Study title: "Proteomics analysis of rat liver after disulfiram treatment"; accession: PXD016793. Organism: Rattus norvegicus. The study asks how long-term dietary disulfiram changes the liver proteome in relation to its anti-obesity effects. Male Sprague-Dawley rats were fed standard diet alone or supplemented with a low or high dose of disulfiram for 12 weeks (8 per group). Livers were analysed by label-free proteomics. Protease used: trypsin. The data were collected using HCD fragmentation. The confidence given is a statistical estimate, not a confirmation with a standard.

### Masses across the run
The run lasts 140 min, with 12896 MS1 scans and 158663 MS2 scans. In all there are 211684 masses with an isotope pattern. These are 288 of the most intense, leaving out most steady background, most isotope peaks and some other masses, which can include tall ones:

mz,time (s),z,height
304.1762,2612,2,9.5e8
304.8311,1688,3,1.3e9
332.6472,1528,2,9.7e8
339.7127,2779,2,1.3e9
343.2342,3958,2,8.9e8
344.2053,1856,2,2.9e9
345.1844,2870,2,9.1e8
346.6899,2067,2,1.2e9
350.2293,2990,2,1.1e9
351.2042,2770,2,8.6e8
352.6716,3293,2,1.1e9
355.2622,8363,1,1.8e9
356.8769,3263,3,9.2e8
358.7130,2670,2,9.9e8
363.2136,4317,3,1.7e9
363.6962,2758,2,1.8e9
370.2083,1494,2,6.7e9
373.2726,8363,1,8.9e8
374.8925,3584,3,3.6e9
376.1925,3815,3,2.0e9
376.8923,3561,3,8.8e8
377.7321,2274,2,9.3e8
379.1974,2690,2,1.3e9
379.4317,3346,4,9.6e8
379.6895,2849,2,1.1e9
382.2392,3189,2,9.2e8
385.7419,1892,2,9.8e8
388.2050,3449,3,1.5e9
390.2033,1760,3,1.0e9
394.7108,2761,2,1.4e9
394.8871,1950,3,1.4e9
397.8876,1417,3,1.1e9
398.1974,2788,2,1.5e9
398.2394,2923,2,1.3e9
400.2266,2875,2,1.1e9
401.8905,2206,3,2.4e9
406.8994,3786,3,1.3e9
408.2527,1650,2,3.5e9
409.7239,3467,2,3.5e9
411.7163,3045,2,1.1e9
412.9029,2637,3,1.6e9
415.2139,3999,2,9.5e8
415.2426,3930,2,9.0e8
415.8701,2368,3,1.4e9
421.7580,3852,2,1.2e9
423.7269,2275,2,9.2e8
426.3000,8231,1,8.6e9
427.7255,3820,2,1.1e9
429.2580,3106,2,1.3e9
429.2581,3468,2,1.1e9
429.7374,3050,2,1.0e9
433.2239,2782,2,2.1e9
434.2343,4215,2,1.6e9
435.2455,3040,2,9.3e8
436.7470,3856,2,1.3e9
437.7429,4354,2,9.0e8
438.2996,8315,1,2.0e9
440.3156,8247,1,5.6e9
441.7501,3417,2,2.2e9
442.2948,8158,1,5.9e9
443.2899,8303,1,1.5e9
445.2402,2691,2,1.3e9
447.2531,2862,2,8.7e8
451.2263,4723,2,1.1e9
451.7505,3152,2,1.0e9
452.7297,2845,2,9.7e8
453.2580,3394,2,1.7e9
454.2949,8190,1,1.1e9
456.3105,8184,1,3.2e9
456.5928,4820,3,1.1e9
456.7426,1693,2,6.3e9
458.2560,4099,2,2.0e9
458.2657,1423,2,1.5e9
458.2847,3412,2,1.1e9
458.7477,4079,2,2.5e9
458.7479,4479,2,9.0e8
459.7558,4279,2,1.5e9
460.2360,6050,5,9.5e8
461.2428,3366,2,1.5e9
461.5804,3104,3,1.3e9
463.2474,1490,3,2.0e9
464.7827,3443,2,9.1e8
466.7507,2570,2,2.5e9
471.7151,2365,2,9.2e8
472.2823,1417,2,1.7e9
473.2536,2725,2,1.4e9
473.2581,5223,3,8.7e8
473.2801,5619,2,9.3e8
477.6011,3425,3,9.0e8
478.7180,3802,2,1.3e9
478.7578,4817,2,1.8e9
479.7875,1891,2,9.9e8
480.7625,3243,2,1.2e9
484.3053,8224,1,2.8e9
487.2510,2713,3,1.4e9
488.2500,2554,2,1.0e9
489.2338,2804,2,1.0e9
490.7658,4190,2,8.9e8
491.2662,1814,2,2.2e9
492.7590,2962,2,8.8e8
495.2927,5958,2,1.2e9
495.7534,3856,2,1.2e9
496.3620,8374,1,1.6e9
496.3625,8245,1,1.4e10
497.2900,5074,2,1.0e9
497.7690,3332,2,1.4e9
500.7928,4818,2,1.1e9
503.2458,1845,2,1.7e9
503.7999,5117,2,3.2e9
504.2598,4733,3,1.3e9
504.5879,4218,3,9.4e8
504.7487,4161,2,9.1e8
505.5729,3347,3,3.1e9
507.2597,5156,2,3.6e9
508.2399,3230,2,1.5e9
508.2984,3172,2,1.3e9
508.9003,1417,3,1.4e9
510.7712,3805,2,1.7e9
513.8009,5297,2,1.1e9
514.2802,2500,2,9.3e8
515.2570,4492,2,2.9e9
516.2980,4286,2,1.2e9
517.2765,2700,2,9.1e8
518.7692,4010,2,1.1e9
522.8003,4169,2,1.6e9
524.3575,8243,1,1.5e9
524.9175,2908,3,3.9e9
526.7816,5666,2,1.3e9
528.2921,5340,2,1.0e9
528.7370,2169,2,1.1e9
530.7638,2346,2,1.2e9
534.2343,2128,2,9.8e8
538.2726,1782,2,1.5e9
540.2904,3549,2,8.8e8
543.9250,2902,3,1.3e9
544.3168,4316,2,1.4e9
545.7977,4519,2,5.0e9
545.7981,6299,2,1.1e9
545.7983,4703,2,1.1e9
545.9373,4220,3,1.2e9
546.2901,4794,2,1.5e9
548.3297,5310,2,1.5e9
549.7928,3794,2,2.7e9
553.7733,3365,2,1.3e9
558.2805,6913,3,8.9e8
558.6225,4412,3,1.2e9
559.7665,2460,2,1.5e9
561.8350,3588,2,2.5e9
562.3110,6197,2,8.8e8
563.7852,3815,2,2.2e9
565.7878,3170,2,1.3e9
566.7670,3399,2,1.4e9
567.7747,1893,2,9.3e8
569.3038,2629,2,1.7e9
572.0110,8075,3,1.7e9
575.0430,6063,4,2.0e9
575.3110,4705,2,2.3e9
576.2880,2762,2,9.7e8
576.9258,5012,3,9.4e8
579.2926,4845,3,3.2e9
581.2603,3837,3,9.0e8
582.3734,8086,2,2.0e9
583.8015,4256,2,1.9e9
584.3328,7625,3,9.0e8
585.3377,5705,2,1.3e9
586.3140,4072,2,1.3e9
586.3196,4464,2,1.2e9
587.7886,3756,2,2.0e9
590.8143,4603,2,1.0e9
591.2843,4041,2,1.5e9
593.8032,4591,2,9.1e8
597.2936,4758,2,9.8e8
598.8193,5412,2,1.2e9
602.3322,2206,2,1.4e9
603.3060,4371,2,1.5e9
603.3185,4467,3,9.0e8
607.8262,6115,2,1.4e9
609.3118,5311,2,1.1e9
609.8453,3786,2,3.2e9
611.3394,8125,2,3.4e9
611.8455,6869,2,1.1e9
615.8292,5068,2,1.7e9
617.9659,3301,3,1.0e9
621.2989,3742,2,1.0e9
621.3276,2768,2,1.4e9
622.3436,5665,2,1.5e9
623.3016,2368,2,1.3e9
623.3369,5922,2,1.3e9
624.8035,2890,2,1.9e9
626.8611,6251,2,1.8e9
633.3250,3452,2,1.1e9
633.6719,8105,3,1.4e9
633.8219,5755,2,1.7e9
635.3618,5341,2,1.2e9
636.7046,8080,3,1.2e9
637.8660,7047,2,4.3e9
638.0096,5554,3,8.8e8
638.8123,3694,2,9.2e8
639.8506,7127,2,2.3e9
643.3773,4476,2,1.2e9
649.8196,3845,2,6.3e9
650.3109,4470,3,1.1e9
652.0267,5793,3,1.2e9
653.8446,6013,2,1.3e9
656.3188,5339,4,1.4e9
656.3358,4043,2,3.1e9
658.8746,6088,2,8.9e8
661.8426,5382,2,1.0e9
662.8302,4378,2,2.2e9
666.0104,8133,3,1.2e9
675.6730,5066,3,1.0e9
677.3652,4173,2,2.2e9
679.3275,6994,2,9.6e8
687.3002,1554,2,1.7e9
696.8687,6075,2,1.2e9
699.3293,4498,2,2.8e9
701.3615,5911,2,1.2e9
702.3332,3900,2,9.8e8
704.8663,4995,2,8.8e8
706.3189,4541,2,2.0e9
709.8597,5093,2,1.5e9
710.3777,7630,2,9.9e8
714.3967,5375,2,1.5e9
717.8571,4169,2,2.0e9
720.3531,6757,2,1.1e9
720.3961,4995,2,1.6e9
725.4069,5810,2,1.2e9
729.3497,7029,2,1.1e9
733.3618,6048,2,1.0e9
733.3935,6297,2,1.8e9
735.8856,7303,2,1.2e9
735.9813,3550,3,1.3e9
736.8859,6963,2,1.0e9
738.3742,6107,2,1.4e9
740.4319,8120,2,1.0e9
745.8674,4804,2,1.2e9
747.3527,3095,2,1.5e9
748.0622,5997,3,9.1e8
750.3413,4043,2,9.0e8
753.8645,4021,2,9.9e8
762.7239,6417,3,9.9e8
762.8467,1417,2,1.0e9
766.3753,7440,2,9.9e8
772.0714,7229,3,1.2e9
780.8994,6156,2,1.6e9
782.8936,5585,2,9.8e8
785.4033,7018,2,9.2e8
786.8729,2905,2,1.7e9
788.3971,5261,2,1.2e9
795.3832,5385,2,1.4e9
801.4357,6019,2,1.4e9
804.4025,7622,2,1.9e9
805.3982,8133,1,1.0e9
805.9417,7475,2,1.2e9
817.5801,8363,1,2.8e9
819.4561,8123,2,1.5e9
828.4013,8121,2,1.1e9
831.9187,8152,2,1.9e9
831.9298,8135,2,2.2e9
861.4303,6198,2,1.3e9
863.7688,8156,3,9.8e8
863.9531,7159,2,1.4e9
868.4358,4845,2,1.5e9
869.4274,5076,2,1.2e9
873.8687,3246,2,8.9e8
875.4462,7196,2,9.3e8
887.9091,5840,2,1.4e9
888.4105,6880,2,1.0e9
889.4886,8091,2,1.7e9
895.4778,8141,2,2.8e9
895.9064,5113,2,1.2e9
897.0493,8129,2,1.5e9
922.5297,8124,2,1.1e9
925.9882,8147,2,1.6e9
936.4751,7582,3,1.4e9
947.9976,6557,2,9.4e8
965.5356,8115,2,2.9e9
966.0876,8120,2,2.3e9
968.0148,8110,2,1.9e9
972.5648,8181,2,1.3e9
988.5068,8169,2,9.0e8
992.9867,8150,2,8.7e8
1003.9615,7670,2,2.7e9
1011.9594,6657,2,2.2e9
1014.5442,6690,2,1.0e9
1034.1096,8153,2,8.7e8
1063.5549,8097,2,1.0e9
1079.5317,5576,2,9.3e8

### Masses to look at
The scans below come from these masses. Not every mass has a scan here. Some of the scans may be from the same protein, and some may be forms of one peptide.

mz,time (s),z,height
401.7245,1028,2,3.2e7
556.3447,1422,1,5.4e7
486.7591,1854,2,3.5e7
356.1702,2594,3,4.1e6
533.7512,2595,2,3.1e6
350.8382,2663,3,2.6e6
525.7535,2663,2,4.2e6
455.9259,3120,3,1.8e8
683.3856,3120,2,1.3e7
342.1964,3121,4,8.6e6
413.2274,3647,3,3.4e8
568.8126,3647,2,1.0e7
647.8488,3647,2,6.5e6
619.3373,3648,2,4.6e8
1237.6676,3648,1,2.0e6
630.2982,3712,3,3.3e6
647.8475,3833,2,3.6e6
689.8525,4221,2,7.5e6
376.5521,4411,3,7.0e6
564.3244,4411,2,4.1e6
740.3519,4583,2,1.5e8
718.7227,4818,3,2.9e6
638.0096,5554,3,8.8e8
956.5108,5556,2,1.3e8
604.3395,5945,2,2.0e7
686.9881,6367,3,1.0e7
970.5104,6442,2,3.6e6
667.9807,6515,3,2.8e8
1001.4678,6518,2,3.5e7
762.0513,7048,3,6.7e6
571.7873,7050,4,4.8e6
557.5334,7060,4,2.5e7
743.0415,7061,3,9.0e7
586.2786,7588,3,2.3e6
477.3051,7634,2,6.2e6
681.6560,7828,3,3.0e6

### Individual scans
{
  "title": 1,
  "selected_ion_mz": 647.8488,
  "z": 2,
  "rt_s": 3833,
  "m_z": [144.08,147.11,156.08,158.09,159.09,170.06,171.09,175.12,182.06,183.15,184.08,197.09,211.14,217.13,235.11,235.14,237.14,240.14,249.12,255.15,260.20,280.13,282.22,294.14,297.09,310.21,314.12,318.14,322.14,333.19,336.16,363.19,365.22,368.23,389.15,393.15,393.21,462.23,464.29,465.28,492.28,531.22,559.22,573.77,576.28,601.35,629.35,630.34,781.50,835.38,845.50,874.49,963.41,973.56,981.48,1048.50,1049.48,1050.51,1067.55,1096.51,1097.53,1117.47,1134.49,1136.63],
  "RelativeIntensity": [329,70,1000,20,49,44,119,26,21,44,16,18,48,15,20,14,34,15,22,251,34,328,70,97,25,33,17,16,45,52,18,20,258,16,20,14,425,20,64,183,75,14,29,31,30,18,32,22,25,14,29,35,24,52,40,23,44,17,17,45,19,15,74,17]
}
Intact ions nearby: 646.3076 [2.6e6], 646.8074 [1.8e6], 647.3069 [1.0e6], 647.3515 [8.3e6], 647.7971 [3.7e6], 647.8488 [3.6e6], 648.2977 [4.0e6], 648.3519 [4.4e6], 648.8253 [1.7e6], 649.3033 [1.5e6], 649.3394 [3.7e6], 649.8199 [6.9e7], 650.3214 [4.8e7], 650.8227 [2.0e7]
Proposed peptide: [Carbamidomethyl]-TYVEKVEELK (55%); another sequence or form (45%)
Interpreted peaks: 147.11 is y(1)+, 260.20 is y(2)+, 874.49 is y(7)+, 973.56 is y(8)+, 1136.63 is y(9)+, 322.14 is b(2)+, 294.14 is a(2)+, 393.21 is a(3)+

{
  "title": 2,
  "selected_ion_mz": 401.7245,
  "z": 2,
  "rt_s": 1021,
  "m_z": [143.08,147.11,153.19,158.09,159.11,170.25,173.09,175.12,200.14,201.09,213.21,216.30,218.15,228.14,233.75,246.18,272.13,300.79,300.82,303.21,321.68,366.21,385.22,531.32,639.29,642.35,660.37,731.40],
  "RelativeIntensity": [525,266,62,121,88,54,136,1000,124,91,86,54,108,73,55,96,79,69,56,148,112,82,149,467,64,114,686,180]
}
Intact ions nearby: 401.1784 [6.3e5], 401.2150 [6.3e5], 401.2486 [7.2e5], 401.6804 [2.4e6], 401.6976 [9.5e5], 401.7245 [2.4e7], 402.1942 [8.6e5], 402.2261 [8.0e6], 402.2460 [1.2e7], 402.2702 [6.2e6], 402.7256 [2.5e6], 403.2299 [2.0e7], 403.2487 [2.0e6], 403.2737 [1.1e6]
Proposed peptide: AAEEVKR (75%); another sequence or form (25%)
Interpreted peaks: 175.12 is y(1)+, 303.21 is y(2)+, 531.32 is y(4)+, 660.37 is y(5)+, 731.40 is y(6)+, 366.21 is y(6)++, 143.08 is b(2)+, 272.13 is b(3)+, 158.09 is y(1)-NH3+, 642.35 is y(5)-H2O+, 321.68 is y(5)-H2O++, 173.09 is int(AE-CO), 201.09 is int(AE)

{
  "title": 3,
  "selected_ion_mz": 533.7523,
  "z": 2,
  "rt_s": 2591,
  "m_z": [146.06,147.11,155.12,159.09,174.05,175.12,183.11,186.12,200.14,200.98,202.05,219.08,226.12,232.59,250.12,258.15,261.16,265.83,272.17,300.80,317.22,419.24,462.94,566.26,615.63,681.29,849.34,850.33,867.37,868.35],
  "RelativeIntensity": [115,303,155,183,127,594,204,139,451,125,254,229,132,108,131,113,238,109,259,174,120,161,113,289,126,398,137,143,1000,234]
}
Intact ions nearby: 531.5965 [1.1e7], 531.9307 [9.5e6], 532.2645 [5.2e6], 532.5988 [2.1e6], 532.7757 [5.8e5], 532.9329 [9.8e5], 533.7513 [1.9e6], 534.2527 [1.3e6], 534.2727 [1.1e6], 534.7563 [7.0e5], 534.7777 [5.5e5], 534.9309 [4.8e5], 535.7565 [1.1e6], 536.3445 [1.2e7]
Proposed peptide: AKWDSW[Dioxidation]NK (85%); another sequence or form (15%)
Interpreted peaks: 147.11 is y(1)+, 261.16 is y(2)+, 566.26 is y(4)+, 681.29 is y(5)+, 867.37 is y(6)+, 200.14 is b(2)+, 849.34 is y(6)-H2O+, 183.11 is b(2)-NH3+, 159.09 is immonium W

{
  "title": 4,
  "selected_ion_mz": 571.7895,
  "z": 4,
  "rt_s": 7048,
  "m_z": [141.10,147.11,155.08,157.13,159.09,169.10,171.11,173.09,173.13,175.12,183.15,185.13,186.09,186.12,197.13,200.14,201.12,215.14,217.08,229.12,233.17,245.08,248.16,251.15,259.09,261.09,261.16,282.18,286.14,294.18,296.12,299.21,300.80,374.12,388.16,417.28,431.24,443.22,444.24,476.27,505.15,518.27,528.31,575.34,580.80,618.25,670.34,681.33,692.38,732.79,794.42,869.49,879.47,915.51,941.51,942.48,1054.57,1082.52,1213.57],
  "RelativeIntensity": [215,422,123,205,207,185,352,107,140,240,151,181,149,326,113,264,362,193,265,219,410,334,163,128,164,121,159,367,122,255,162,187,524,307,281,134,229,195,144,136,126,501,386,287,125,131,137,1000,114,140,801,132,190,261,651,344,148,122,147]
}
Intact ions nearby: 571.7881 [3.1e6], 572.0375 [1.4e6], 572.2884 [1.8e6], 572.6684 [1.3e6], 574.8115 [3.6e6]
Proposed peptide: [Carbamidomethyl]-LKTQPTDEEMLFIYSHFK (70%); LK[Carbamidomethyl]TQPTDEEMLFIYSHFK (20%)
These differ only in where the modification sits.
Interpreted peaks, assuming the first: 147.11 is y(1)+, 294.18 is y(2)+, 431.24 is y(3)+, 518.27 is y(4)+, 681.33 is y(5)+, 794.42 is y(6)+, 1054.57 is y(8)+, 171.11 is b(1)+, 299.21 is b(2)+, 528.31 is b(4)+, 282.18 is b(2)-NH3+, 141.10 is b(2)-H2O++, 374.12 is int(DEE), 388.16 is int(YSH)

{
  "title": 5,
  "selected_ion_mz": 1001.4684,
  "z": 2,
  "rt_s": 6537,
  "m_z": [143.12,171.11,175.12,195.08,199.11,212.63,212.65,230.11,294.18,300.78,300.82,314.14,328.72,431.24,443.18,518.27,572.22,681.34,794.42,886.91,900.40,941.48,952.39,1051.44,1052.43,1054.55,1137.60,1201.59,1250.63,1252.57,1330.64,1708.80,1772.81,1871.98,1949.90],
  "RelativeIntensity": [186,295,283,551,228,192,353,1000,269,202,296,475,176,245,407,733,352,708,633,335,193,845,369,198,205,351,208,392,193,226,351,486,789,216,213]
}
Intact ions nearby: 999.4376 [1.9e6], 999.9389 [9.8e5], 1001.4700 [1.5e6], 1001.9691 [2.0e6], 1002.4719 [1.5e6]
Proposed peptide: TQPTDEEM[Oxidation]LFIYSHFK (99%)
Interpreted peaks: 294.18 is y(2)+, 431.24 is y(3)+, 518.27 is y(4)+, 681.34 is y(5)+, 794.42 is y(6)+, 941.48 is y(7)+, 1054.55 is y(8)+, 1201.59 is y(9)+, 1330.64 is y(10)+, 1772.81 is y(14)+, 886.91 is y(14)++, 230.11 is b(2)+, 1137.60 is y(9)-CH4SO+, 171.11 is int(PT-CO), 199.11 is int(PT), 314.14 is int(PTD), 443.18 is int(PTDE), 572.22 is int(PTDEE)

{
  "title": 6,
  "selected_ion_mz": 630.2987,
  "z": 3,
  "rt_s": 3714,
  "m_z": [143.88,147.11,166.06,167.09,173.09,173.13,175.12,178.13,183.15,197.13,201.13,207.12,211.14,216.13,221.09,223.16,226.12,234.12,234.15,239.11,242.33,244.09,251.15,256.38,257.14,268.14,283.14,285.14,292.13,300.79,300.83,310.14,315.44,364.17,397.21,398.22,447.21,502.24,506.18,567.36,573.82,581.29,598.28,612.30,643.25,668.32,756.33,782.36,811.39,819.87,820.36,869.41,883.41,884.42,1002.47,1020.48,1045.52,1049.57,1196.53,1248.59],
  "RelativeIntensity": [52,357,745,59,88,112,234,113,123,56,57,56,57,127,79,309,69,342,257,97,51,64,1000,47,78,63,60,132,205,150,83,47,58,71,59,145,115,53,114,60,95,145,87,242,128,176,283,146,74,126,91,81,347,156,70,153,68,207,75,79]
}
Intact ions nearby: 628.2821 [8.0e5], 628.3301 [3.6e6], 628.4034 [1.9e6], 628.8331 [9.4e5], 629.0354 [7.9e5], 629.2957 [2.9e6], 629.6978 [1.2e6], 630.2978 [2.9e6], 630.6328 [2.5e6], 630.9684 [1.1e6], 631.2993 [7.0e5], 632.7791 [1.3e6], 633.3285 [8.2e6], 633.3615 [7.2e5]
Proposed peptide: IHFDQDLHTNSPSYSK (99%)
Interpreted peaks: 147.11 is y(1)+, 234.15 is y(2)+, 397.21 is y(3)+, 581.29 is y(5)+, 668.32 is y(6)+, 782.36 is y(7)+, 883.41 is y(8)+, 1020.48 is y(9)+, 1248.59 is y(11)+, 819.87 is y(14)++, 251.15 is b(2)+, 398.22 is b(3)+, 756.33 is b(6)+, 869.41 is b(7)+, 216.13 is y(2)-H2O+, 1002.47 is y(9)-H2O+, 223.16 is a(2)+, 239.11 is int(HT), 244.09 is int(DQ), 257.14 is int(HF-CO), 285.14 is int(HF), 506.18 is int(FDQD)

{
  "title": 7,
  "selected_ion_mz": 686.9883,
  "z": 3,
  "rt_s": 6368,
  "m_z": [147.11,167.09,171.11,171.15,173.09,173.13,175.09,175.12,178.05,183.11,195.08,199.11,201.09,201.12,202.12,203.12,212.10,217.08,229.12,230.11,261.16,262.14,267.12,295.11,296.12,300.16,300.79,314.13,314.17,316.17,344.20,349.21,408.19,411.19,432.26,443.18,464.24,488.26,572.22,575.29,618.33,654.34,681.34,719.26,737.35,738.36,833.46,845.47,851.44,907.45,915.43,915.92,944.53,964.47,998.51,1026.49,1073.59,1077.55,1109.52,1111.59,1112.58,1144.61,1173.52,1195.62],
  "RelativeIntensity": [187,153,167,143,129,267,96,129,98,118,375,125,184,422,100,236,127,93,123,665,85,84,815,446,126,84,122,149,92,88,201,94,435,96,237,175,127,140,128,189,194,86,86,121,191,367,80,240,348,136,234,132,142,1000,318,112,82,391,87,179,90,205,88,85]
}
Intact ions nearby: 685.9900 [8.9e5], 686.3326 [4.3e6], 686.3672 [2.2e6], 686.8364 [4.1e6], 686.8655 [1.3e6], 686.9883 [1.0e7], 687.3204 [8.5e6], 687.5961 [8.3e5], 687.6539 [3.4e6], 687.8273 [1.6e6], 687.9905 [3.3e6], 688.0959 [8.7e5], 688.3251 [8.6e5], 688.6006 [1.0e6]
Compared with scan 5, this peptide measures about 57.02 Da heavier. The peaks in common include scan 5's b(2)+. Moved by the same mass: scan 5's y(3)+ to 488.26, y(4)+ to 575.29, y(5)+ to 738.36, y(6)+ to 851.44, y(7)+ to 998.51.
Proposed peptide: TQPTDEEM[Oxidation]LFIYSH[Carbamidomethyl]FK (70%); another sequence or form (30%)
Interpreted peaks: 147.11 is y(1)+, 488.26 is y(3)+, 575.29 is y(4)+, 738.36 is y(5)+, 851.44 is y(6)+, 998.51 is y(7)+, 1111.59 is y(8)+, 915.43 is y(14)++, 230.11 is b(2)+, 212.10 is b(2)-H2O+, 411.19 is b(4)-NH3+, 202.12 is a(2)+, 314.13 is int(PTD), 408.19 is int(M[Oxidation]LF), 443.18 is int(PTDE), 572.22 is int(PTDEE), 719.26 is int(PTDEEM[Oxidation])

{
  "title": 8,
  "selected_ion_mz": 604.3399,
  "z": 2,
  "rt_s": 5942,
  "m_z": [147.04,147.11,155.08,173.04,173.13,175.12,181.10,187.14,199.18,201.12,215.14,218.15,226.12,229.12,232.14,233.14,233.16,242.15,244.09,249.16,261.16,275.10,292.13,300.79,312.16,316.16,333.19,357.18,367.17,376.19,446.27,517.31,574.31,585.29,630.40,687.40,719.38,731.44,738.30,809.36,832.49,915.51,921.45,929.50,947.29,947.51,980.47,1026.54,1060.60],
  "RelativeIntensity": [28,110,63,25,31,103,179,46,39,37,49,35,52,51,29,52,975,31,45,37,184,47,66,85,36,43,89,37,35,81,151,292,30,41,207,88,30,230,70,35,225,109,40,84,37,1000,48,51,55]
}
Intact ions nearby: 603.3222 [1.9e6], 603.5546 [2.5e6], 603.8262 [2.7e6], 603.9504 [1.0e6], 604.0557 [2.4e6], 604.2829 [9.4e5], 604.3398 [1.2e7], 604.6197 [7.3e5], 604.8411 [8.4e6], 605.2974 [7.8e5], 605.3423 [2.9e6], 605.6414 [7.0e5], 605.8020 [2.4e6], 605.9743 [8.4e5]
Proposed peptide: FIDTTLAITGR (99%)
Interpreted peaks: 175.12 is y(1)+, 232.14 is y(2)+, 333.19 is y(3)+, 446.27 is y(4)+, 517.31 is y(5)+, 630.40 is y(6)+, 731.44 is y(7)+, 832.49 is y(8)+, 947.51 is y(9)+, 1060.60 is y(10)+, 261.16 is b(2)+, 376.19 is b(3)+, 316.16 is y(3)-NH3+, 929.50 is y(9)-H2O+, 233.16 is a(2)+, 187.14 is int(TL-CO), 201.12 is int(ID-CO), 215.14 is int(TL), 229.12 is int(ID)

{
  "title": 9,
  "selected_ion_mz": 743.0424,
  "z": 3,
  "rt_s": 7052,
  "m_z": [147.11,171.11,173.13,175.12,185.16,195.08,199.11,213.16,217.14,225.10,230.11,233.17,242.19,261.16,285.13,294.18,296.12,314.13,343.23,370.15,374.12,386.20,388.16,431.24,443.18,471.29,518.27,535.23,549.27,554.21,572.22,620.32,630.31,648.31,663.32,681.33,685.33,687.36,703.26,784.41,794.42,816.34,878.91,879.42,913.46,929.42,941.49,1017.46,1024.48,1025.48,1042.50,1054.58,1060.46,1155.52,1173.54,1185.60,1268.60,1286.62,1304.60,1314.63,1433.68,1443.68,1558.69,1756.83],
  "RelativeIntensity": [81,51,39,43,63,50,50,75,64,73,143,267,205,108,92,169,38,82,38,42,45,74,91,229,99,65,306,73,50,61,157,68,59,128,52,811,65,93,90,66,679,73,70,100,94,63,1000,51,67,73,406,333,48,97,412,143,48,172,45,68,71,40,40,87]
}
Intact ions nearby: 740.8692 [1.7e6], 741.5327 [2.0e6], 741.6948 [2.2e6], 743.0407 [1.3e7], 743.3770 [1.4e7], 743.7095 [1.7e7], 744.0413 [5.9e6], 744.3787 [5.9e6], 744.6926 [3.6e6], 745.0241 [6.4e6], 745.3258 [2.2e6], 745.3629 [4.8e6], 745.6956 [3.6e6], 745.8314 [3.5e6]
Compared with scan 5, this peptide measures about 225.18 Da heavier. The peaks in common include that scan's y(2)+, y(3)+, y(4)+, y(5)+, y(6)+, y(7)+ and y(8)+.
Proposed peptide: LKTQPTDEEMLFIYSHFK (99%)
Interpreted peaks: 147.11 is y(1)+, 294.18 is y(2)+, 431.24 is y(3)+, 518.27 is y(4)+, 681.33 is y(5)+, 794.42 is y(6)+, 941.49 is y(7)+, 1054.58 is y(8)+, 1185.60 is y(9)+, 1443.68 is y(11)+, 1756.83 is y(14)+, 878.91 is y(14)++, 242.19 is b(2)+, 343.23 is b(3)+, 471.29 is b(4)+, 784.41 is b(7)+, 913.46 is b(8)+, 1042.50 is b(9)+, 1173.54 is b(10)+, 1286.62 is b(11)+, 1433.68 is b(12)+, 663.32 is y(5)-H2O+, 1024.48 is b(9)-H2O+, 1025.48 is b(9)-NH3+, 1155.52 is b(10)-H2O+, 171.11 is int(PT-CO), 199.11 is int(PT), 225.10 is int(SH), 230.11 is int(TQ), 233.17 is int(LF-CO), 261.16 is int(LF), 285.13 is int(HF), 296.12 is int(PTD-H2O), 314.13 is int(PTD), 370.15 is int(YSH-H2O), 374.12 is int(DEE), 388.16 is int(YSH), 443.18 is int(PTDE), 535.23 is int(YSHF), 572.22 is int(PTDEE), 703.26 is int(PTDEEM)

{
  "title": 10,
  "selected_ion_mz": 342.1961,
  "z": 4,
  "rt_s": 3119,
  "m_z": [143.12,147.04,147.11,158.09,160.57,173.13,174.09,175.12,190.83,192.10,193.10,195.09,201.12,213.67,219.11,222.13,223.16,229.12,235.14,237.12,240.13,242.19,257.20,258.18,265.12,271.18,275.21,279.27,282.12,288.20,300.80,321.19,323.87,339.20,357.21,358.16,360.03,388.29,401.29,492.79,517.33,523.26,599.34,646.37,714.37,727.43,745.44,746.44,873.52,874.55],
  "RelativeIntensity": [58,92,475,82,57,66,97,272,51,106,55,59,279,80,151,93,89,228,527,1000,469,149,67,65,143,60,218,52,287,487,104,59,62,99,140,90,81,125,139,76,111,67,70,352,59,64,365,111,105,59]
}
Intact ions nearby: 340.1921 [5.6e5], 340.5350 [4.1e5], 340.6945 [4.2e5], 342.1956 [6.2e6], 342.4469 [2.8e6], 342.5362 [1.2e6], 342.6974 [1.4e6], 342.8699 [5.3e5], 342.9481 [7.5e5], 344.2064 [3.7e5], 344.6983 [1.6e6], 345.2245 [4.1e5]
Proposed peptide: TYVEKVEELKK (99%)
Interpreted peaks: 147.11 is y(1)+, 275.21 is y(2)+, 388.29 is y(3)+, 517.33 is y(4)+, 646.37 is y(5)+, 745.44 is y(6)+, 265.12 is b(2)+, 257.20 is y(2)-H2O+, 258.18 is y(2)-NH3+, 727.43 is y(6)-H2O+, 492.79 is y(8)-H2O++, 237.12 is a(2)+, 339.20 is int(VEK-H2O), 357.21 is int(VEK), 358.16 is int(VEE)

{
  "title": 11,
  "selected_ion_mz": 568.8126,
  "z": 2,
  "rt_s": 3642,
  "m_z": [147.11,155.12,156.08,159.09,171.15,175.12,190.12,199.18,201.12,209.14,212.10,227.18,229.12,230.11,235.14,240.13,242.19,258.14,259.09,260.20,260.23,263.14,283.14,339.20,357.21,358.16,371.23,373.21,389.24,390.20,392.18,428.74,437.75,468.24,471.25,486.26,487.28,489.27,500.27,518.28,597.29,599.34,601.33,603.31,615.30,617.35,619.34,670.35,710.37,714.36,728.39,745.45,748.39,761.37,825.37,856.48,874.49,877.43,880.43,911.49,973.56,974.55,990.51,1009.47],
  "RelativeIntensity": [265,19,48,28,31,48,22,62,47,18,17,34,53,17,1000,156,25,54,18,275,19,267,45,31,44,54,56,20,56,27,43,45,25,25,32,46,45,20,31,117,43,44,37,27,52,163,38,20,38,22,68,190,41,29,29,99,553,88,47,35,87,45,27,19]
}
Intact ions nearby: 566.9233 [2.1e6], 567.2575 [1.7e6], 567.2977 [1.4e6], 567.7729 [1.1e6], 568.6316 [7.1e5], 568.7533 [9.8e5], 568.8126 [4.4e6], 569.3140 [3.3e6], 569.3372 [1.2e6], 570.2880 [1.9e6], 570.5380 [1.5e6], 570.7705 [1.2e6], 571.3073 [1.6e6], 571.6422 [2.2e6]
Proposed peptide: YVEKVEELK (99%)
Interpreted peaks: 147.11 is y(1)+, 260.20 is y(2)+, 389.24 is y(3)+, 518.28 is y(4)+, 617.35 is y(5)+, 745.45 is y(6)+, 874.49 is y(7)+, 437.75 is y(7)++, 973.56 is y(8)+, 487.28 is y(8)++, 263.14 is b(2)+, 392.18 is b(3)+, 619.34 is b(5)+, 748.39 is b(6)+, 877.43 is b(7)+, 990.51 is b(8)+, 242.19 is y(2)-H2O+, 371.23 is y(3)-H2O+, 500.27 is y(4)-H2O+, 599.34 is y(5)-H2O+, 856.48 is y(7)-H2O+, 428.74 is y(7)-H2O++, 601.33 is b(5)-H2O+, 235.14 is a(2)+, 201.12 is int(VE-CO), 229.12 is int(VE), 240.13 is int(EK-H2O), 258.14 is int(EK), 259.09 is int(EE), 339.20 is int(VEK-H2O), 357.21 is int(VEK), 358.16 is int(VEE), 471.25 is int(VEEL), 486.26 is int(EKVE)

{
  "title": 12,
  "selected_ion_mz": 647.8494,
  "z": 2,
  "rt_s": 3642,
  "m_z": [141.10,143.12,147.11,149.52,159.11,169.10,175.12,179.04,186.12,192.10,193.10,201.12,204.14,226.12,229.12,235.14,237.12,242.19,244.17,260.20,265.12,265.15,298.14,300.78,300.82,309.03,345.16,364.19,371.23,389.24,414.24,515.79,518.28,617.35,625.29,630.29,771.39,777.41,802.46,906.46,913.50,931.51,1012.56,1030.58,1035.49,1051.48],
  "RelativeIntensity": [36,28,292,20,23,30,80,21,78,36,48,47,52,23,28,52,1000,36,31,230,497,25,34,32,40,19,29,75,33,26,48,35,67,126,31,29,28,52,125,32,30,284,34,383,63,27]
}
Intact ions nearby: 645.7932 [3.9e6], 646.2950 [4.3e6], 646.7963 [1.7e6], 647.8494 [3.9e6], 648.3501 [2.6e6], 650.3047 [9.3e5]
Relative to scan 11, the neutral mass is about 158.07 Da heavier. The two peak together, so the shorter may have broken off the longer in the ion source. Shared peaks include that scan's y(1)+, y(2)+, y(3)+, y(4)+ and y(5)+. Shifted by that mass: that scan's b(5)+ to 777.41 (b(6)+ here), b(6)+ to 906.46 (b(7)+ here), b(7)+ to 1035.49 (b(8)+ here).
Proposed peptide: TYVEK[Carbamidomethyl]VEELK (75%); another sequence or form (25%)
Interpreted peaks: 147.11 is y(1)+, 260.20 is y(2)+, 389.24 is y(3)+, 518.28 is y(4)+, 617.35 is y(5)+, 802.46 is y(6)+, 931.51 is y(7)+, 1030.58 is y(8)+, 515.79 is y(8)++, 265.12 is b(2)+, 364.19 is b(3)+, 777.41 is b(6)+, 906.46 is b(7)+, 1035.49 is b(8)+, 242.19 is y(2)-H2O+, 371.23 is y(3)-H2O+, 913.50 is y(7)-H2O+, 1012.56 is y(8)-H2O+, 237.12 is a(2)+, 201.12 is int(VE-CO), 229.12 is int(VE), 414.24 is int(VEK[Carbamidomethyl])

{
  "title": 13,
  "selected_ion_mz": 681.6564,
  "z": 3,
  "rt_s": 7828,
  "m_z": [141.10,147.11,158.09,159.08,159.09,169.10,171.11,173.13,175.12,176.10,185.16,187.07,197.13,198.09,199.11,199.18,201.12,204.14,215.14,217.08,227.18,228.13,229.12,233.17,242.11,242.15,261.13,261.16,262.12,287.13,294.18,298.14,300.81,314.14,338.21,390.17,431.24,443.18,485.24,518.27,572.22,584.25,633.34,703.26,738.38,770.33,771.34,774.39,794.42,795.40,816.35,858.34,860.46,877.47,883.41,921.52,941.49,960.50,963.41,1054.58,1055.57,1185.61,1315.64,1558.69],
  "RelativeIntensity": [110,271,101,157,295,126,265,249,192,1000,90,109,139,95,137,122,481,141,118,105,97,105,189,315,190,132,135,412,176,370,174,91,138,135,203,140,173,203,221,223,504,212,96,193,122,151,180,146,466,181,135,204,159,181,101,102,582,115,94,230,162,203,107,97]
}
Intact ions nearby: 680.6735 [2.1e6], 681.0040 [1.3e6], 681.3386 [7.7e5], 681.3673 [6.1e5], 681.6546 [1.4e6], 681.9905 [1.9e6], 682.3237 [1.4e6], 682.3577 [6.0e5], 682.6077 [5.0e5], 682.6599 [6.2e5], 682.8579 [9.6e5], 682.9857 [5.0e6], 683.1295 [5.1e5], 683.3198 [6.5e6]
Relative to scan 5, the neutral mass is about 41.03 Da heavier. The peaks in common include that scan's y(2)+, y(3)+, y(4)+, y(6)+ and y(7)+.
Proposed peptide: [Carbamidomethyl]-TQPTDEEMLFIYSHFK (90%)
Interpreted peaks: 147.11 is y(1)+, 294.18 is y(2)+, 431.24 is y(3)+, 518.27 is y(4)+, 794.42 is y(6)+, 941.49 is y(7)+, 1054.58 is y(8)+, 1185.61 is y(9)+, 159.08 is b(1)+, 287.13 is b(2)+, 485.24 is b(4)+, 858.34 is b(7)+, 314.14 is int(PTD), 443.18 is int(PTDE), 572.22 is int(PTDEE), 703.26 is int(PTDEEM)

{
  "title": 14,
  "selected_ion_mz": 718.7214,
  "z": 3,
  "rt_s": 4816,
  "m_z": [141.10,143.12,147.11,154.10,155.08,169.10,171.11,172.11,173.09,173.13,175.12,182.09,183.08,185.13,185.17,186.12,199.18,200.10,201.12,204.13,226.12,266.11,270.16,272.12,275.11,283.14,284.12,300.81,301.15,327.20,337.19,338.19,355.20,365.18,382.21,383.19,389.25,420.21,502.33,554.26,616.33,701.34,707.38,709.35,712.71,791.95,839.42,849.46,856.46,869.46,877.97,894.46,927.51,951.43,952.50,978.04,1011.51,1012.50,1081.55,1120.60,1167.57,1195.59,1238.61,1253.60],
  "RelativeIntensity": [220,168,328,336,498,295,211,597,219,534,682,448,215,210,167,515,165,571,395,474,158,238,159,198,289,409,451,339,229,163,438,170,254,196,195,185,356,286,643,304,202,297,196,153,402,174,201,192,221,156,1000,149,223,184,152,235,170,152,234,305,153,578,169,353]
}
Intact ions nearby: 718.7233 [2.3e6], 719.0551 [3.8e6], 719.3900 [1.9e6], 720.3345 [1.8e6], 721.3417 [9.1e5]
Proposed peptide: QATVGDVNTDRPGLLDLK[Carbamidomethyl]GK (40%); another sequence or form (60%)
Interpreted peaks: 147.11 is y(1)+, 204.13 is y(2)+, 389.25 is y(3)+, 502.33 is y(4)+, 791.95 is y(14)++, 849.46 is y(15)++, 877.97 is y(16)++, 927.51 is y(17)++, 978.04 is y(18)++, 200.10 is b(2)+, 301.15 is b(3)+, 186.12 is y(2)-H2O+, 869.46 is y(16)-NH3++, 182.09 is b(2)-H2O+, 183.08 is b(2)-NH3+, 283.14 is b(3)-H2O+, 284.12 is b(3)-NH3+, 382.21 is b(4)-H2O+, 383.19 is b(4)-NH3+, 554.26 is b(6)-H2O+, 172.11 is a(2)+, 712.71 is precursor-H2O+++, 143.12 is int(GL-CO), 155.08 is int(PG), 171.11 is int(GL), 173.09 is int(AT), 173.13 is int(TV-CO), 201.12 is int(TV), 272.12 is int(VGD)

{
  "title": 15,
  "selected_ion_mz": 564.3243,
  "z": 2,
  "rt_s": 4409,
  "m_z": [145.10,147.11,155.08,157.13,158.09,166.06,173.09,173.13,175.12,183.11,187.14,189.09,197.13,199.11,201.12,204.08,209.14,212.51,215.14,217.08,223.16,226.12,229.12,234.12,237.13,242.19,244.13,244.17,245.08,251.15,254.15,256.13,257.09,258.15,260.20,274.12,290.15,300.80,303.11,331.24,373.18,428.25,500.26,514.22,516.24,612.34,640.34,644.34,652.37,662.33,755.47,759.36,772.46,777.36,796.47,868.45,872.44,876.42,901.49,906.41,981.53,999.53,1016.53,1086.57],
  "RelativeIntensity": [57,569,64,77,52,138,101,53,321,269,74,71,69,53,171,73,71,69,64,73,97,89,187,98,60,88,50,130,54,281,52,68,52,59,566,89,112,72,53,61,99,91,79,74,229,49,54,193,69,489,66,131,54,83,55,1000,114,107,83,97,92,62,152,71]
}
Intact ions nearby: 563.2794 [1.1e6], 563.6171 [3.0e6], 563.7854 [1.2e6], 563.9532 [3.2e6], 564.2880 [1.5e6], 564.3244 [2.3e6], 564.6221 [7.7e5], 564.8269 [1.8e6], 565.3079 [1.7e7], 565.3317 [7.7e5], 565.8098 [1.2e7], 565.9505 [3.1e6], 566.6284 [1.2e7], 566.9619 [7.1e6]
Proposed peptide: TDRPGLLDLK (98%)
Interpreted peaks: 147.11 is y(1)+, 260.20 is y(2)+, 755.47 is y(7)+, 217.08 is b(2)+, 373.18 is b(3)+, 640.34 is b(6)+, 868.45 is b(8)+, 981.53 is b(9)+, 242.19 is y(2)-H2O+, 189.09 is a(2)+, 612.34 is a(6)+

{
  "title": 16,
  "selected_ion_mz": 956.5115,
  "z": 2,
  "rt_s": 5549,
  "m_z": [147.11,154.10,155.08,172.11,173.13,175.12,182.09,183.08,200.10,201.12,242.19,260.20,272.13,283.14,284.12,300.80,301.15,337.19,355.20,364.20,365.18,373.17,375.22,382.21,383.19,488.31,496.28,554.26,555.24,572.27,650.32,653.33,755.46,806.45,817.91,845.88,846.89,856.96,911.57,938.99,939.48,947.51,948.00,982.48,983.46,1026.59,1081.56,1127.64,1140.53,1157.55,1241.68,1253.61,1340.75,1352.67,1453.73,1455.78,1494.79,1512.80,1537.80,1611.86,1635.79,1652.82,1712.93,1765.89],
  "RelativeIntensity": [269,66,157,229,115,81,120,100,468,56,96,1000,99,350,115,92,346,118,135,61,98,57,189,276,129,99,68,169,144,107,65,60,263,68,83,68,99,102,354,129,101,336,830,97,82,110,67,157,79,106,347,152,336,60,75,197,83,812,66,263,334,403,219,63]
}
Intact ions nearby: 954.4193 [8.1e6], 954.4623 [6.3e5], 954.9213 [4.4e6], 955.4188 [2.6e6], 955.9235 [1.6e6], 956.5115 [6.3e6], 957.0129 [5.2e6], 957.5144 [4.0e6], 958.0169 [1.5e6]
Against scan 15, the neutral mass is about 784.37 Da heavier. Recurring here: scan 15's y(1)+, y(2)+ and y(7)+. Moved by the same mass: scan 15's b(3)+ to 1157.55 (b(11)+ here), b(8)+ to 1652.82 (b(16)+ here), b(9)+ to 1765.89 (b(17)+ here).
Proposed peptide: QATVGDVNTDRPGLLDLK (99%)
Interpreted peaks: 147.11 is y(1)+, 260.20 is y(2)+, 375.22 is y(3)+, 488.31 is y(4)+, 755.46 is y(7)+, 911.57 is y(8)+, 1026.59 is y(9)+, 1127.64 is y(10)+, 1241.68 is y(11)+, 1340.75 is y(12)+, 1455.78 is y(13)+, 1512.80 is y(14)+, 1611.86 is y(15)+, 806.45 is y(15)++, 1712.93 is y(16)+, 856.96 is y(16)++, 200.10 is b(2)+, 301.15 is b(3)+, 572.27 is b(6)+, 1157.55 is b(11)+, 1537.80 is b(15)+, 1652.82 is b(16)+, 1765.89 is b(17)+, 242.19 is y(2)-H2O+, 1494.79 is y(14)-H2O+, 182.09 is b(2)-H2O+, 183.08 is b(2)-NH3+, 283.14 is b(3)-H2O+, 284.12 is b(3)-NH3+, 382.21 is b(4)-H2O+, 383.19 is b(4)-NH3+, 554.26 is b(6)-H2O+, 555.24 is b(6)-NH3+, 653.33 is b(7)-H2O+, 1140.53 is b(11)-NH3+, 1635.79 is b(16)-NH3+, 817.91 is b(16)-H2O++, 172.11 is a(2)+, 947.51 is precursor-H2O++, 948.00 is precursor-NH3++, 155.08 is int(PG), 173.13 is int(TV-CO), 201.12 is int(TV), 272.13 is int(VGD), 373.17 is int(TVGD), 496.28 is int(PGLLD)

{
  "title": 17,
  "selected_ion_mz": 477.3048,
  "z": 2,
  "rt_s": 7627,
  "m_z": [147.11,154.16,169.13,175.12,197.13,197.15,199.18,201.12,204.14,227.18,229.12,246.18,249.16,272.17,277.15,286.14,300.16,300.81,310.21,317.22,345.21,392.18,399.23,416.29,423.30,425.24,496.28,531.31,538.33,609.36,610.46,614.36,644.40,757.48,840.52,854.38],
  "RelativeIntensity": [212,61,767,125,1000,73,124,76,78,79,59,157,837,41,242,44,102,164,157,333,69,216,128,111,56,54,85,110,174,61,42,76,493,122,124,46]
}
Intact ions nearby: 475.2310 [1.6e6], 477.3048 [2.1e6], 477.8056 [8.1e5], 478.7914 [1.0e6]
Proposed peptide: unassigned

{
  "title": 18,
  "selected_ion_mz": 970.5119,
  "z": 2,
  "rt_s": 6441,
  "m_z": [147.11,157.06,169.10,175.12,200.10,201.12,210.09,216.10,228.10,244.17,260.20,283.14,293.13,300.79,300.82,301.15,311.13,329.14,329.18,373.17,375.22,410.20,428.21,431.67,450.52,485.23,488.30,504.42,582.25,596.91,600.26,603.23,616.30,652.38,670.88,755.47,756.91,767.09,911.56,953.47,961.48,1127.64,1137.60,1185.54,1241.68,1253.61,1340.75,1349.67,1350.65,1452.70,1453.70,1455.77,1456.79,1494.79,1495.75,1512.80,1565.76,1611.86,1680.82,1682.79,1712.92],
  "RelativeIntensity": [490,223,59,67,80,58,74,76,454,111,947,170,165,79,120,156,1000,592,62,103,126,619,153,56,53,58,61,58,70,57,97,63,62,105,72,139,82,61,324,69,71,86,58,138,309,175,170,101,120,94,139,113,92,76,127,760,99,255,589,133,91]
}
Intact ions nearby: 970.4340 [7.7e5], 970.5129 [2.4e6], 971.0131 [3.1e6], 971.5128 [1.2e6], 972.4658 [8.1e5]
Compared with scan 16, the neutral mass is about 28.00 Da heavier. The peaks in common include that scan's y(8)+, y(10)+, y(11)+, y(12)+, y(13)+, y(14)+, y(15)+ and y(16)+. Shifted by that mass: that scan's b(2)+ to 228.10, b(3)+ to 329.14, b(6)+ to 600.26, b(11)+ to 1185.54, b(16)+ to 1680.82.
Proposed peptide: [Formyl]-QATVGDVNTDRPGLLDLK (90%)
Interpreted peaks: 147.11 is y(1)+, 260.20 is y(2)+, 375.22 is y(3)+, 488.30 is y(4)+, 755.47 is y(7)+, 911.56 is y(8)+, 1127.64 is y(10)+, 1241.68 is y(11)+, 1340.75 is y(12)+, 670.88 is y(12)++, 1455.77 is y(13)+, 1512.80 is y(14)+, 756.91 is y(14)++, 1611.86 is y(15)+, 1712.92 is y(16)+, 157.06 is b(1)+, 228.10 is b(2)+, 329.14 is b(3)+, 428.21 is b(4)+, 485.23 is b(5)+, 600.26 is b(6)+, 1185.54 is b(11)+, 1452.70 is b(14)+, 1680.82 is b(16)+, 1494.79 is y(14)-H2O+, 1495.75 is y(14)-NH3+, 210.09 is b(2)-H2O+, 311.13 is b(3)-H2O+, 410.20 is b(4)-H2O+, 582.25 is b(6)-H2O+, 200.10 is a(2)+, 301.15 is a(3)+, 201.12 is int(TV), 216.10 is int(NT), 329.18 is int(ATVG), 1453.70 is b(14)+ 13C

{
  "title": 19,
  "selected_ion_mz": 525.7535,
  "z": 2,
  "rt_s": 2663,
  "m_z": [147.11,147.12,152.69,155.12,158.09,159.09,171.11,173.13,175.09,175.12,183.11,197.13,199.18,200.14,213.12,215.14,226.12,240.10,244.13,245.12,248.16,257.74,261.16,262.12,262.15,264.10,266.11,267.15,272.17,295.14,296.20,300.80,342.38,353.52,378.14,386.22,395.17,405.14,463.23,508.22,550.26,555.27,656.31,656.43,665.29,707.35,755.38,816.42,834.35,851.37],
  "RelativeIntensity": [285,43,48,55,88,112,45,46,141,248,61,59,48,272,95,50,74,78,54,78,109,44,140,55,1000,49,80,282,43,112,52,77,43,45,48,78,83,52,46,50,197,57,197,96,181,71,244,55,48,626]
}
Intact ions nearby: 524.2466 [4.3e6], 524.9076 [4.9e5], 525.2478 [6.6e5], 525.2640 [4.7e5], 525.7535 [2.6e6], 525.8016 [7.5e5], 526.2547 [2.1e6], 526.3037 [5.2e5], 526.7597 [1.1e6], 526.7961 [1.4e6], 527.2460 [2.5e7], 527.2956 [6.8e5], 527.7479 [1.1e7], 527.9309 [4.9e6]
Relative to scan 3, the neutral mass is about 16.00 Da lighter. Shared peaks include scan 3's b(2)+, y(1)+ and y(2)+. Moved by the same mass: that scan's y(4)+ to 550.26, y(5)+ to 665.29, y(6)+ to 851.37.
Proposed peptide: AKWDSW[Oxidation]NK (90%)
Interpreted peaks: 147.11 is y(1)+, 261.16 is y(2)+, 463.23 is y(3)+, 550.26 is y(4)+, 665.29 is y(5)+, 851.37 is y(6)+, 200.14 is b(2)+, 386.22 is b(3)+, 244.13 is y(2)-NH3+, 834.35 is y(6)-NH3+, 183.11 is b(2)-NH3+, 405.14 is int(DSW[Oxidation]), 159.09 is immonium W

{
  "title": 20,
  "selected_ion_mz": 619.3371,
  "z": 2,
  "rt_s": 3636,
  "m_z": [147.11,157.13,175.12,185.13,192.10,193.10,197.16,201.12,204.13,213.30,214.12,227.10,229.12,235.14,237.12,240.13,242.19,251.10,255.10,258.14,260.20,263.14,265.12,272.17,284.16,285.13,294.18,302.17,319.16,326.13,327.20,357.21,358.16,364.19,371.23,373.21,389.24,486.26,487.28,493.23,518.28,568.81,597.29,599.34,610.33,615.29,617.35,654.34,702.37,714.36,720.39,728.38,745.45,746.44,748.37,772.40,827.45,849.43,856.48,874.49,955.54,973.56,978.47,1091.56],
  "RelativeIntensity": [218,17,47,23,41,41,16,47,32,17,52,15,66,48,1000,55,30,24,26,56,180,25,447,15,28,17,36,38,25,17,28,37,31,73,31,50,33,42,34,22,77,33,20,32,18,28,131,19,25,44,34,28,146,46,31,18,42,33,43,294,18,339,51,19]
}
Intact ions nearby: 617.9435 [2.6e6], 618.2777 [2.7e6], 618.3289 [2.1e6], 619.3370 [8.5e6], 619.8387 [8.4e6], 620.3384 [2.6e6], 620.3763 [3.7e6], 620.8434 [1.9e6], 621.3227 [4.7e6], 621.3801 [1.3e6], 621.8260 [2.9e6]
Relative to scan 11, this peptide measures about 101.05 Da heavier. The two peak together, so the shorter may have broken off the longer in the ion source. The peaks in common include scan 11's y(2)+, y(3)+, y(4)+, y(5)+, y(6)+, y(7)+, y(8)+ and y(8)++. Shifted by that mass: that scan's b(2)+ to 364.19 (b(3)+ here), b(3)+ to 493.23 (b(4)+ here), b(5)+ to 720.39 (b(6)+ here), b(6)+ to 849.43 (b(7)+ here), b(7)+ to 978.47 (b(8)+ here).
Proposed peptide: TYVEKVEELK (99%)
Interpreted peaks: 147.11 is y(1)+, 260.20 is y(2)+, 389.24 is y(3)+, 518.28 is y(4)+, 617.35 is y(5)+, 745.45 is y(6)+, 874.49 is y(7)+, 973.56 is y(8)+, 487.28 is y(8)++, 568.81 is y(9)++, 265.12 is b(2)+, 364.19 is b(3)+, 493.23 is b(4)+, 720.39 is b(6)+, 849.43 is b(7)+, 978.47 is b(8)+, 1091.56 is b(9)+, 242.19 is y(2)-H2O+, 371.23 is y(3)-H2O+, 599.34 is y(5)-H2O+, 856.48 is y(7)-H2O+, 955.54 is y(8)-H2O+, 702.37 is b(6)-H2O+, 237.12 is a(2)+, 610.33 is precursor-H2O++, 201.12 is int(VE-CO), 229.12 is int(VE), 235.14 is int(YV-CO), 240.13 is int(EK-H2O), 258.14 is int(EK), 263.14 is int(YV), 357.21 is int(VEK), 358.16 is int(VEE), 486.26 is int(EKVE)

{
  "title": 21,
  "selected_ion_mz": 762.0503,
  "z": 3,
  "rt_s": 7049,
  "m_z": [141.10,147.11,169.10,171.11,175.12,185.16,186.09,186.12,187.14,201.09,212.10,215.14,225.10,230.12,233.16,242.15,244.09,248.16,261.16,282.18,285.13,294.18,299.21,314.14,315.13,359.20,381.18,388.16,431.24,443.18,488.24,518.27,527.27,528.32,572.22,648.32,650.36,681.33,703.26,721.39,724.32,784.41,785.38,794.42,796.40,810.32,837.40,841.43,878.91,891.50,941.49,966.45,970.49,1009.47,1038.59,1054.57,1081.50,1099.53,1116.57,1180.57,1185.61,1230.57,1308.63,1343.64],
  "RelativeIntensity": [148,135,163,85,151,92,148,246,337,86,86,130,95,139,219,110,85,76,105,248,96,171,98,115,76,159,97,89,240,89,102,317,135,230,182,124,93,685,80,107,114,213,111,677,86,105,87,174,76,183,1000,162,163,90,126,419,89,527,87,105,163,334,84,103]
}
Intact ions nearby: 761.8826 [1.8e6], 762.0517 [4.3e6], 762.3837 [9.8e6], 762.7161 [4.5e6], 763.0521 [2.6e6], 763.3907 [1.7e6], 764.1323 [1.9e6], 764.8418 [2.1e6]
Against scan 9, the neutral mass is about 57.02 Da heavier. Recurring here: scan 9's y(3)+, y(4)+, y(5)+, y(6)+, y(7)+, y(8)+, y(9)+ and y(14)++. Moved by the same mass: that scan's b(2)+ to 299.21, b(4)+ to 528.32, b(7)+ to 841.43, b(8)+ to 970.49, b(9)+ to 1099.53.
Proposed peptide: [Carbamidomethyl]-LKTQPTDEEMLFIYSHFK (50%); LK[Carbamidomethyl]TQPTDEEMLFIYSHFK (35%); another sequence or form (15%)
These differ only in where the modification sits.
Interpreted peaks, assuming the first: 147.11 is y(1)+, 294.18 is y(2)+, 431.24 is y(3)+, 518.27 is y(4)+, 681.33 is y(5)+, 794.42 is y(6)+, 941.49 is y(7)+, 1054.57 is y(8)+, 1185.61 is y(9)+, 878.91 is y(14)++, 171.11 is b(1)+, 299.21 is b(2)+, 528.32 is b(4)+, 841.43 is b(7)+, 970.49 is b(8)+, 1099.53 is b(9)+, 1230.57 is b(10)+, 1343.64 is b(11)+, 282.18 is b(2)-NH3+, 141.10 is b(2)-H2O++, 212.10 is int(TQ-H2O), 225.10 is int(SH), 230.12 is int(TQ), 233.16 is int(LF-CO), 261.16 is int(LF), 285.13 is int(HF), 314.14 is int(PTD), 388.16 is int(YSH), 443.18 is int(PTDE), 572.22 is int(PTDEE), 703.26 is int(PTDEEM)

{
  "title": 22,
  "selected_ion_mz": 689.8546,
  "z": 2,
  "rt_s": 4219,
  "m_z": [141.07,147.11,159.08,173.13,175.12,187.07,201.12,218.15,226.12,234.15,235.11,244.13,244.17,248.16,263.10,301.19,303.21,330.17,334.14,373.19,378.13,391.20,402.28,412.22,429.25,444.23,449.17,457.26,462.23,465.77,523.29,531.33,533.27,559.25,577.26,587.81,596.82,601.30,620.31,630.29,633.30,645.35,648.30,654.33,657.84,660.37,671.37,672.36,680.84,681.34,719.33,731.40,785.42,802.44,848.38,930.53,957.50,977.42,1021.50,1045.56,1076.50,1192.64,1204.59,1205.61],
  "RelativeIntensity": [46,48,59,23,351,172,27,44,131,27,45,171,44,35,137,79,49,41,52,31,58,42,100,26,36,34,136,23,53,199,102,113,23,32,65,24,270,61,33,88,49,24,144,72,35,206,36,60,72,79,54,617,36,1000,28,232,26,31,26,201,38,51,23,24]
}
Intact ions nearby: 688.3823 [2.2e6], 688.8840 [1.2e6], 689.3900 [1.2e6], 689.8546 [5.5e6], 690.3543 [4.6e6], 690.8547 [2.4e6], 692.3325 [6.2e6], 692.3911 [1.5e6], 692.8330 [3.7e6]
Proposed peptide: ADFDKAAEEVKR (99%)
Interpreted peaks: 175.12 is y(1)+, 303.21 is y(2)+, 402.28 is y(3)+, 531.33 is y(4)+, 660.37 is y(5)+, 731.40 is y(6)+, 802.44 is y(7)+, 930.53 is y(8)+, 465.77 is y(8)++, 1045.56 is y(9)+, 523.29 is y(9)++, 1192.64 is y(10)+, 596.82 is y(10)++, 654.33 is y(11)++, 187.07 is b(2)+, 334.14 is b(3)+, 449.17 is b(4)+, 577.26 is b(5)+, 648.30 is b(6)+, 719.33 is b(7)+, 848.38 is b(8)+, 977.42 is b(9)+, 1076.50 is b(10)+, 1204.59 is b(11)+, 785.42 is y(7)-NH3+, 457.26 is y(8)-NH3++, 587.81 is y(10)-H2O++, 559.25 is b(5)-H2O+, 630.29 is b(6)-H2O+, 159.08 is a(2)+, 620.31 is a(6)+, 680.84 is precursor-H2O++, 681.34 is precursor-NH3++, 235.11 is int(DF-CO), 244.13 is int(DK), 263.10 is int(DF), 378.13 is int(DFD), 391.20 is int(FDK), 462.23 is int(FDKA)

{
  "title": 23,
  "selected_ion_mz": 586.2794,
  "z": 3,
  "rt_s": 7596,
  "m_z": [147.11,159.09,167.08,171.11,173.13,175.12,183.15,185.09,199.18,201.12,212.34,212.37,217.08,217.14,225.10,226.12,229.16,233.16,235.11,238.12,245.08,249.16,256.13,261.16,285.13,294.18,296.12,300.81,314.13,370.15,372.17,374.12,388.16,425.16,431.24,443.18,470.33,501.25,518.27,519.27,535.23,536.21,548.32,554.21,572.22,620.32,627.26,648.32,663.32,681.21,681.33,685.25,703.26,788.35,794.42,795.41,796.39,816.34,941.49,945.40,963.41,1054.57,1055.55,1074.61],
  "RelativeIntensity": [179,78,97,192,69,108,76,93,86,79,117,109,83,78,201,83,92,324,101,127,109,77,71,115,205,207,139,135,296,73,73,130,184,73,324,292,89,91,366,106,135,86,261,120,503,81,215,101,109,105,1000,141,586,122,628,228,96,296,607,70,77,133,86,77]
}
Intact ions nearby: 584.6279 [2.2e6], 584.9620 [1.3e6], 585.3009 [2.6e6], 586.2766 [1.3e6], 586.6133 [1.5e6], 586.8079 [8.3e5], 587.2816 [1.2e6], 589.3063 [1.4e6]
Compared with scan 13, the neutral mass is about 286.13 Da lighter. Shared peaks include that scan's y(1)+, y(2)+, y(3)+, y(4)+, y(6)+, y(7)+ and y(8)+. Shifted by that mass: scan 13's b(7)+ to 572.22 (b(5)+ here).
Proposed peptide: PTDEEMLFIYSHFK (99%)
Interpreted peaks: 147.11 is y(1)+, 294.18 is y(2)+, 431.24 is y(3)+, 518.27 is y(4)+, 681.33 is y(5)+, 794.42 is y(6)+, 941.49 is y(7)+, 1054.57 is y(8)+, 314.13 is b(3)+, 443.18 is b(4)+, 572.22 is b(5)+, 703.26 is b(6)+, 816.34 is b(7)+, 963.41 is b(8)+, 501.25 is y(4)-NH3+, 663.32 is y(5)-H2O+, 519.27 is y(8)-NH3++, 296.12 is b(3)-H2O+, 425.16 is b(4)-H2O+, 554.21 is b(5)-H2O+, 685.25 is b(6)-H2O+, 945.40 is b(8)-H2O+, 171.11 is a(2)+, 788.35 is a(7)+, 217.08 is int(TD), 225.10 is int(SH), 233.16 is int(LF-CO), 245.08 is int(DE), 261.16 is int(LF), 285.13 is int(HF), 370.15 is int(YSH-H2O), 372.17 is int(SHF), 374.12 is int(DEE), 388.16 is int(YSH), 535.23 is int(YSHF)

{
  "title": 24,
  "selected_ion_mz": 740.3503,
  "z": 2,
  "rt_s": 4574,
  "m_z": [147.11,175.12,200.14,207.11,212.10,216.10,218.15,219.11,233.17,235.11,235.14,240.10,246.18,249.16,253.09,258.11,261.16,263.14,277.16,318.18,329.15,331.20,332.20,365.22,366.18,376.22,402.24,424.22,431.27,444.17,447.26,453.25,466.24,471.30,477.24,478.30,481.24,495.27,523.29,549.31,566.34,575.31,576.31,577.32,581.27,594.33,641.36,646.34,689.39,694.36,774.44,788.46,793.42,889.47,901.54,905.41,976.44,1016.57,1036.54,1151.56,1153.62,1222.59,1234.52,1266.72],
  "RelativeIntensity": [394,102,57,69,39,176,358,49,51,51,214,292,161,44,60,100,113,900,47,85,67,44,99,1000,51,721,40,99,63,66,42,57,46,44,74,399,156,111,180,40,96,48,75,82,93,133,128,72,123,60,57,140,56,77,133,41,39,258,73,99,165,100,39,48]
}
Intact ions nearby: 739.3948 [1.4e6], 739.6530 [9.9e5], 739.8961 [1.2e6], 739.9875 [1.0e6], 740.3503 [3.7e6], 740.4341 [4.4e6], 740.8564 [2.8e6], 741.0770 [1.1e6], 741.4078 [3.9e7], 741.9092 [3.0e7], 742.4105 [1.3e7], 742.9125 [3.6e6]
Proposed peptide: [Acetyl]-SQADFDKAAEEVK (99%)
Interpreted peaks: 147.11 is y(1)+, 246.18 is y(2)+, 575.31 is y(5)+, 646.34 is y(6)+, 774.44 is y(7)+, 889.47 is y(8)+, 1036.54 is y(9)+, 1151.56 is y(10)+, 1222.59 is y(11)+, 258.11 is b(2)+, 329.15 is b(3)+, 444.17 is b(4)+, 905.41 is b(8)+, 976.44 is b(9)+, 1234.52 is b(11)+, 240.10 is b(2)-H2O+

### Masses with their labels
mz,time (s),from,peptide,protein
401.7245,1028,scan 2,AAEEVKR (uncertain),"Dbi, if the peptide is right"
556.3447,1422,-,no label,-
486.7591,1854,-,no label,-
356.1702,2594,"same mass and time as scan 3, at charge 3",AKWDSW[Dioxidation]NK,Dbi
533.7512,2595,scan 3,AKWDSW[Dioxidation]NK,Dbi
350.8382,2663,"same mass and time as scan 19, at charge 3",AKWDSW[Oxidation]NK,Dbi
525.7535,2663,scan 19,AKWDSW[Oxidation]NK,Dbi
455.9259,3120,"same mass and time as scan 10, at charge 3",TYVEKVEELKK,Dbi
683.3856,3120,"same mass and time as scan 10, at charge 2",TYVEKVEELKK,Dbi
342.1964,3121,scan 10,TYVEKVEELKK,Dbi
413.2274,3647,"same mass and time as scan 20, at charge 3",TYVEKVEELK,Dbi
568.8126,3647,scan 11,YVEKVEELK,Dbi
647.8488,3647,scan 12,TYVEK[Carbamidomethyl]VEELK (uncertain),"Dbi, if the peptide is right"
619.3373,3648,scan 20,TYVEKVEELK,Dbi
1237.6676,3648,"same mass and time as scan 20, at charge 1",TYVEKVEELK,Dbi
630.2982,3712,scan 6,IHFDQDLHTNSPSYSK,Pisd
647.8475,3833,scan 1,[Carbamidomethyl]-TYVEKVEELK (uncertain),"Dbi, if the peptide is right"
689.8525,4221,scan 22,ADFDKAAEEVKR,Dbi
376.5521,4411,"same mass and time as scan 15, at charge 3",TDRPGLLDLK,Dbi
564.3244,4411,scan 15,TDRPGLLDLK,Dbi
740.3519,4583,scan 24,[Acetyl]-SQADFDKAAEEVK,Dbi
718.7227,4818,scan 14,QATVGDVNTDRPGLLDLK[Carbamidomethyl]GK (only a guess),"Dbi, if the peptide is right"
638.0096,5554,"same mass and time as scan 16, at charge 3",QATVGDVNTDRPGLLDLK,Dbi
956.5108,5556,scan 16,QATVGDVNTDRPGLLDLK,Dbi
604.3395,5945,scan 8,FIDTTLAITGR,Timm8b
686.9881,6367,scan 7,TQPTDEEM[Oxidation]LFIYSH[Carbamidomethyl]FK (uncertain),"Dbi, if the peptide is right"
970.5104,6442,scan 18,[Formyl]-QATVGDVNTDRPGLLDLK,Dbi
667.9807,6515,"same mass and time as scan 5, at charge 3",TQPTDEEM[Oxidation]LFIYSHFK,Dbi
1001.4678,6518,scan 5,TQPTDEEM[Oxidation]LFIYSHFK,Dbi
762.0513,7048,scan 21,[Carbamidomethyl]-LKTQPTDEEMLFIYSHFK (site uncertain),Dbi
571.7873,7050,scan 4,[Carbamidomethyl]-LKTQPTDEEMLFIYSHFK (site uncertain),Dbi
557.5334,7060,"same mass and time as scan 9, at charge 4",LKTQPTDEEMLFIYSHFK,Dbi
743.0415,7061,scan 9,LKTQPTDEEMLFIYSHFK,Dbi
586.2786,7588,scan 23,PTDEEMLFIYSHFK,Dbi
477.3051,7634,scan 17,no label,-
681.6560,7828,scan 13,[Carbamidomethyl]-TQPTDEEMLFIYSHFK,Dbi

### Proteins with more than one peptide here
- Scans 3, 4, 5, 9, 10, 11, 13, 15, 16, 18, 19, 20, 21, 22, 23 and 24: 11 peptides of Acyl-CoA-binding protein (Dbi, P11030). These scans cover residues 2-51, 54-61 and 73-83 of its 87 residues. Scans 1, 2, 7, 12 and 14 may belong here too.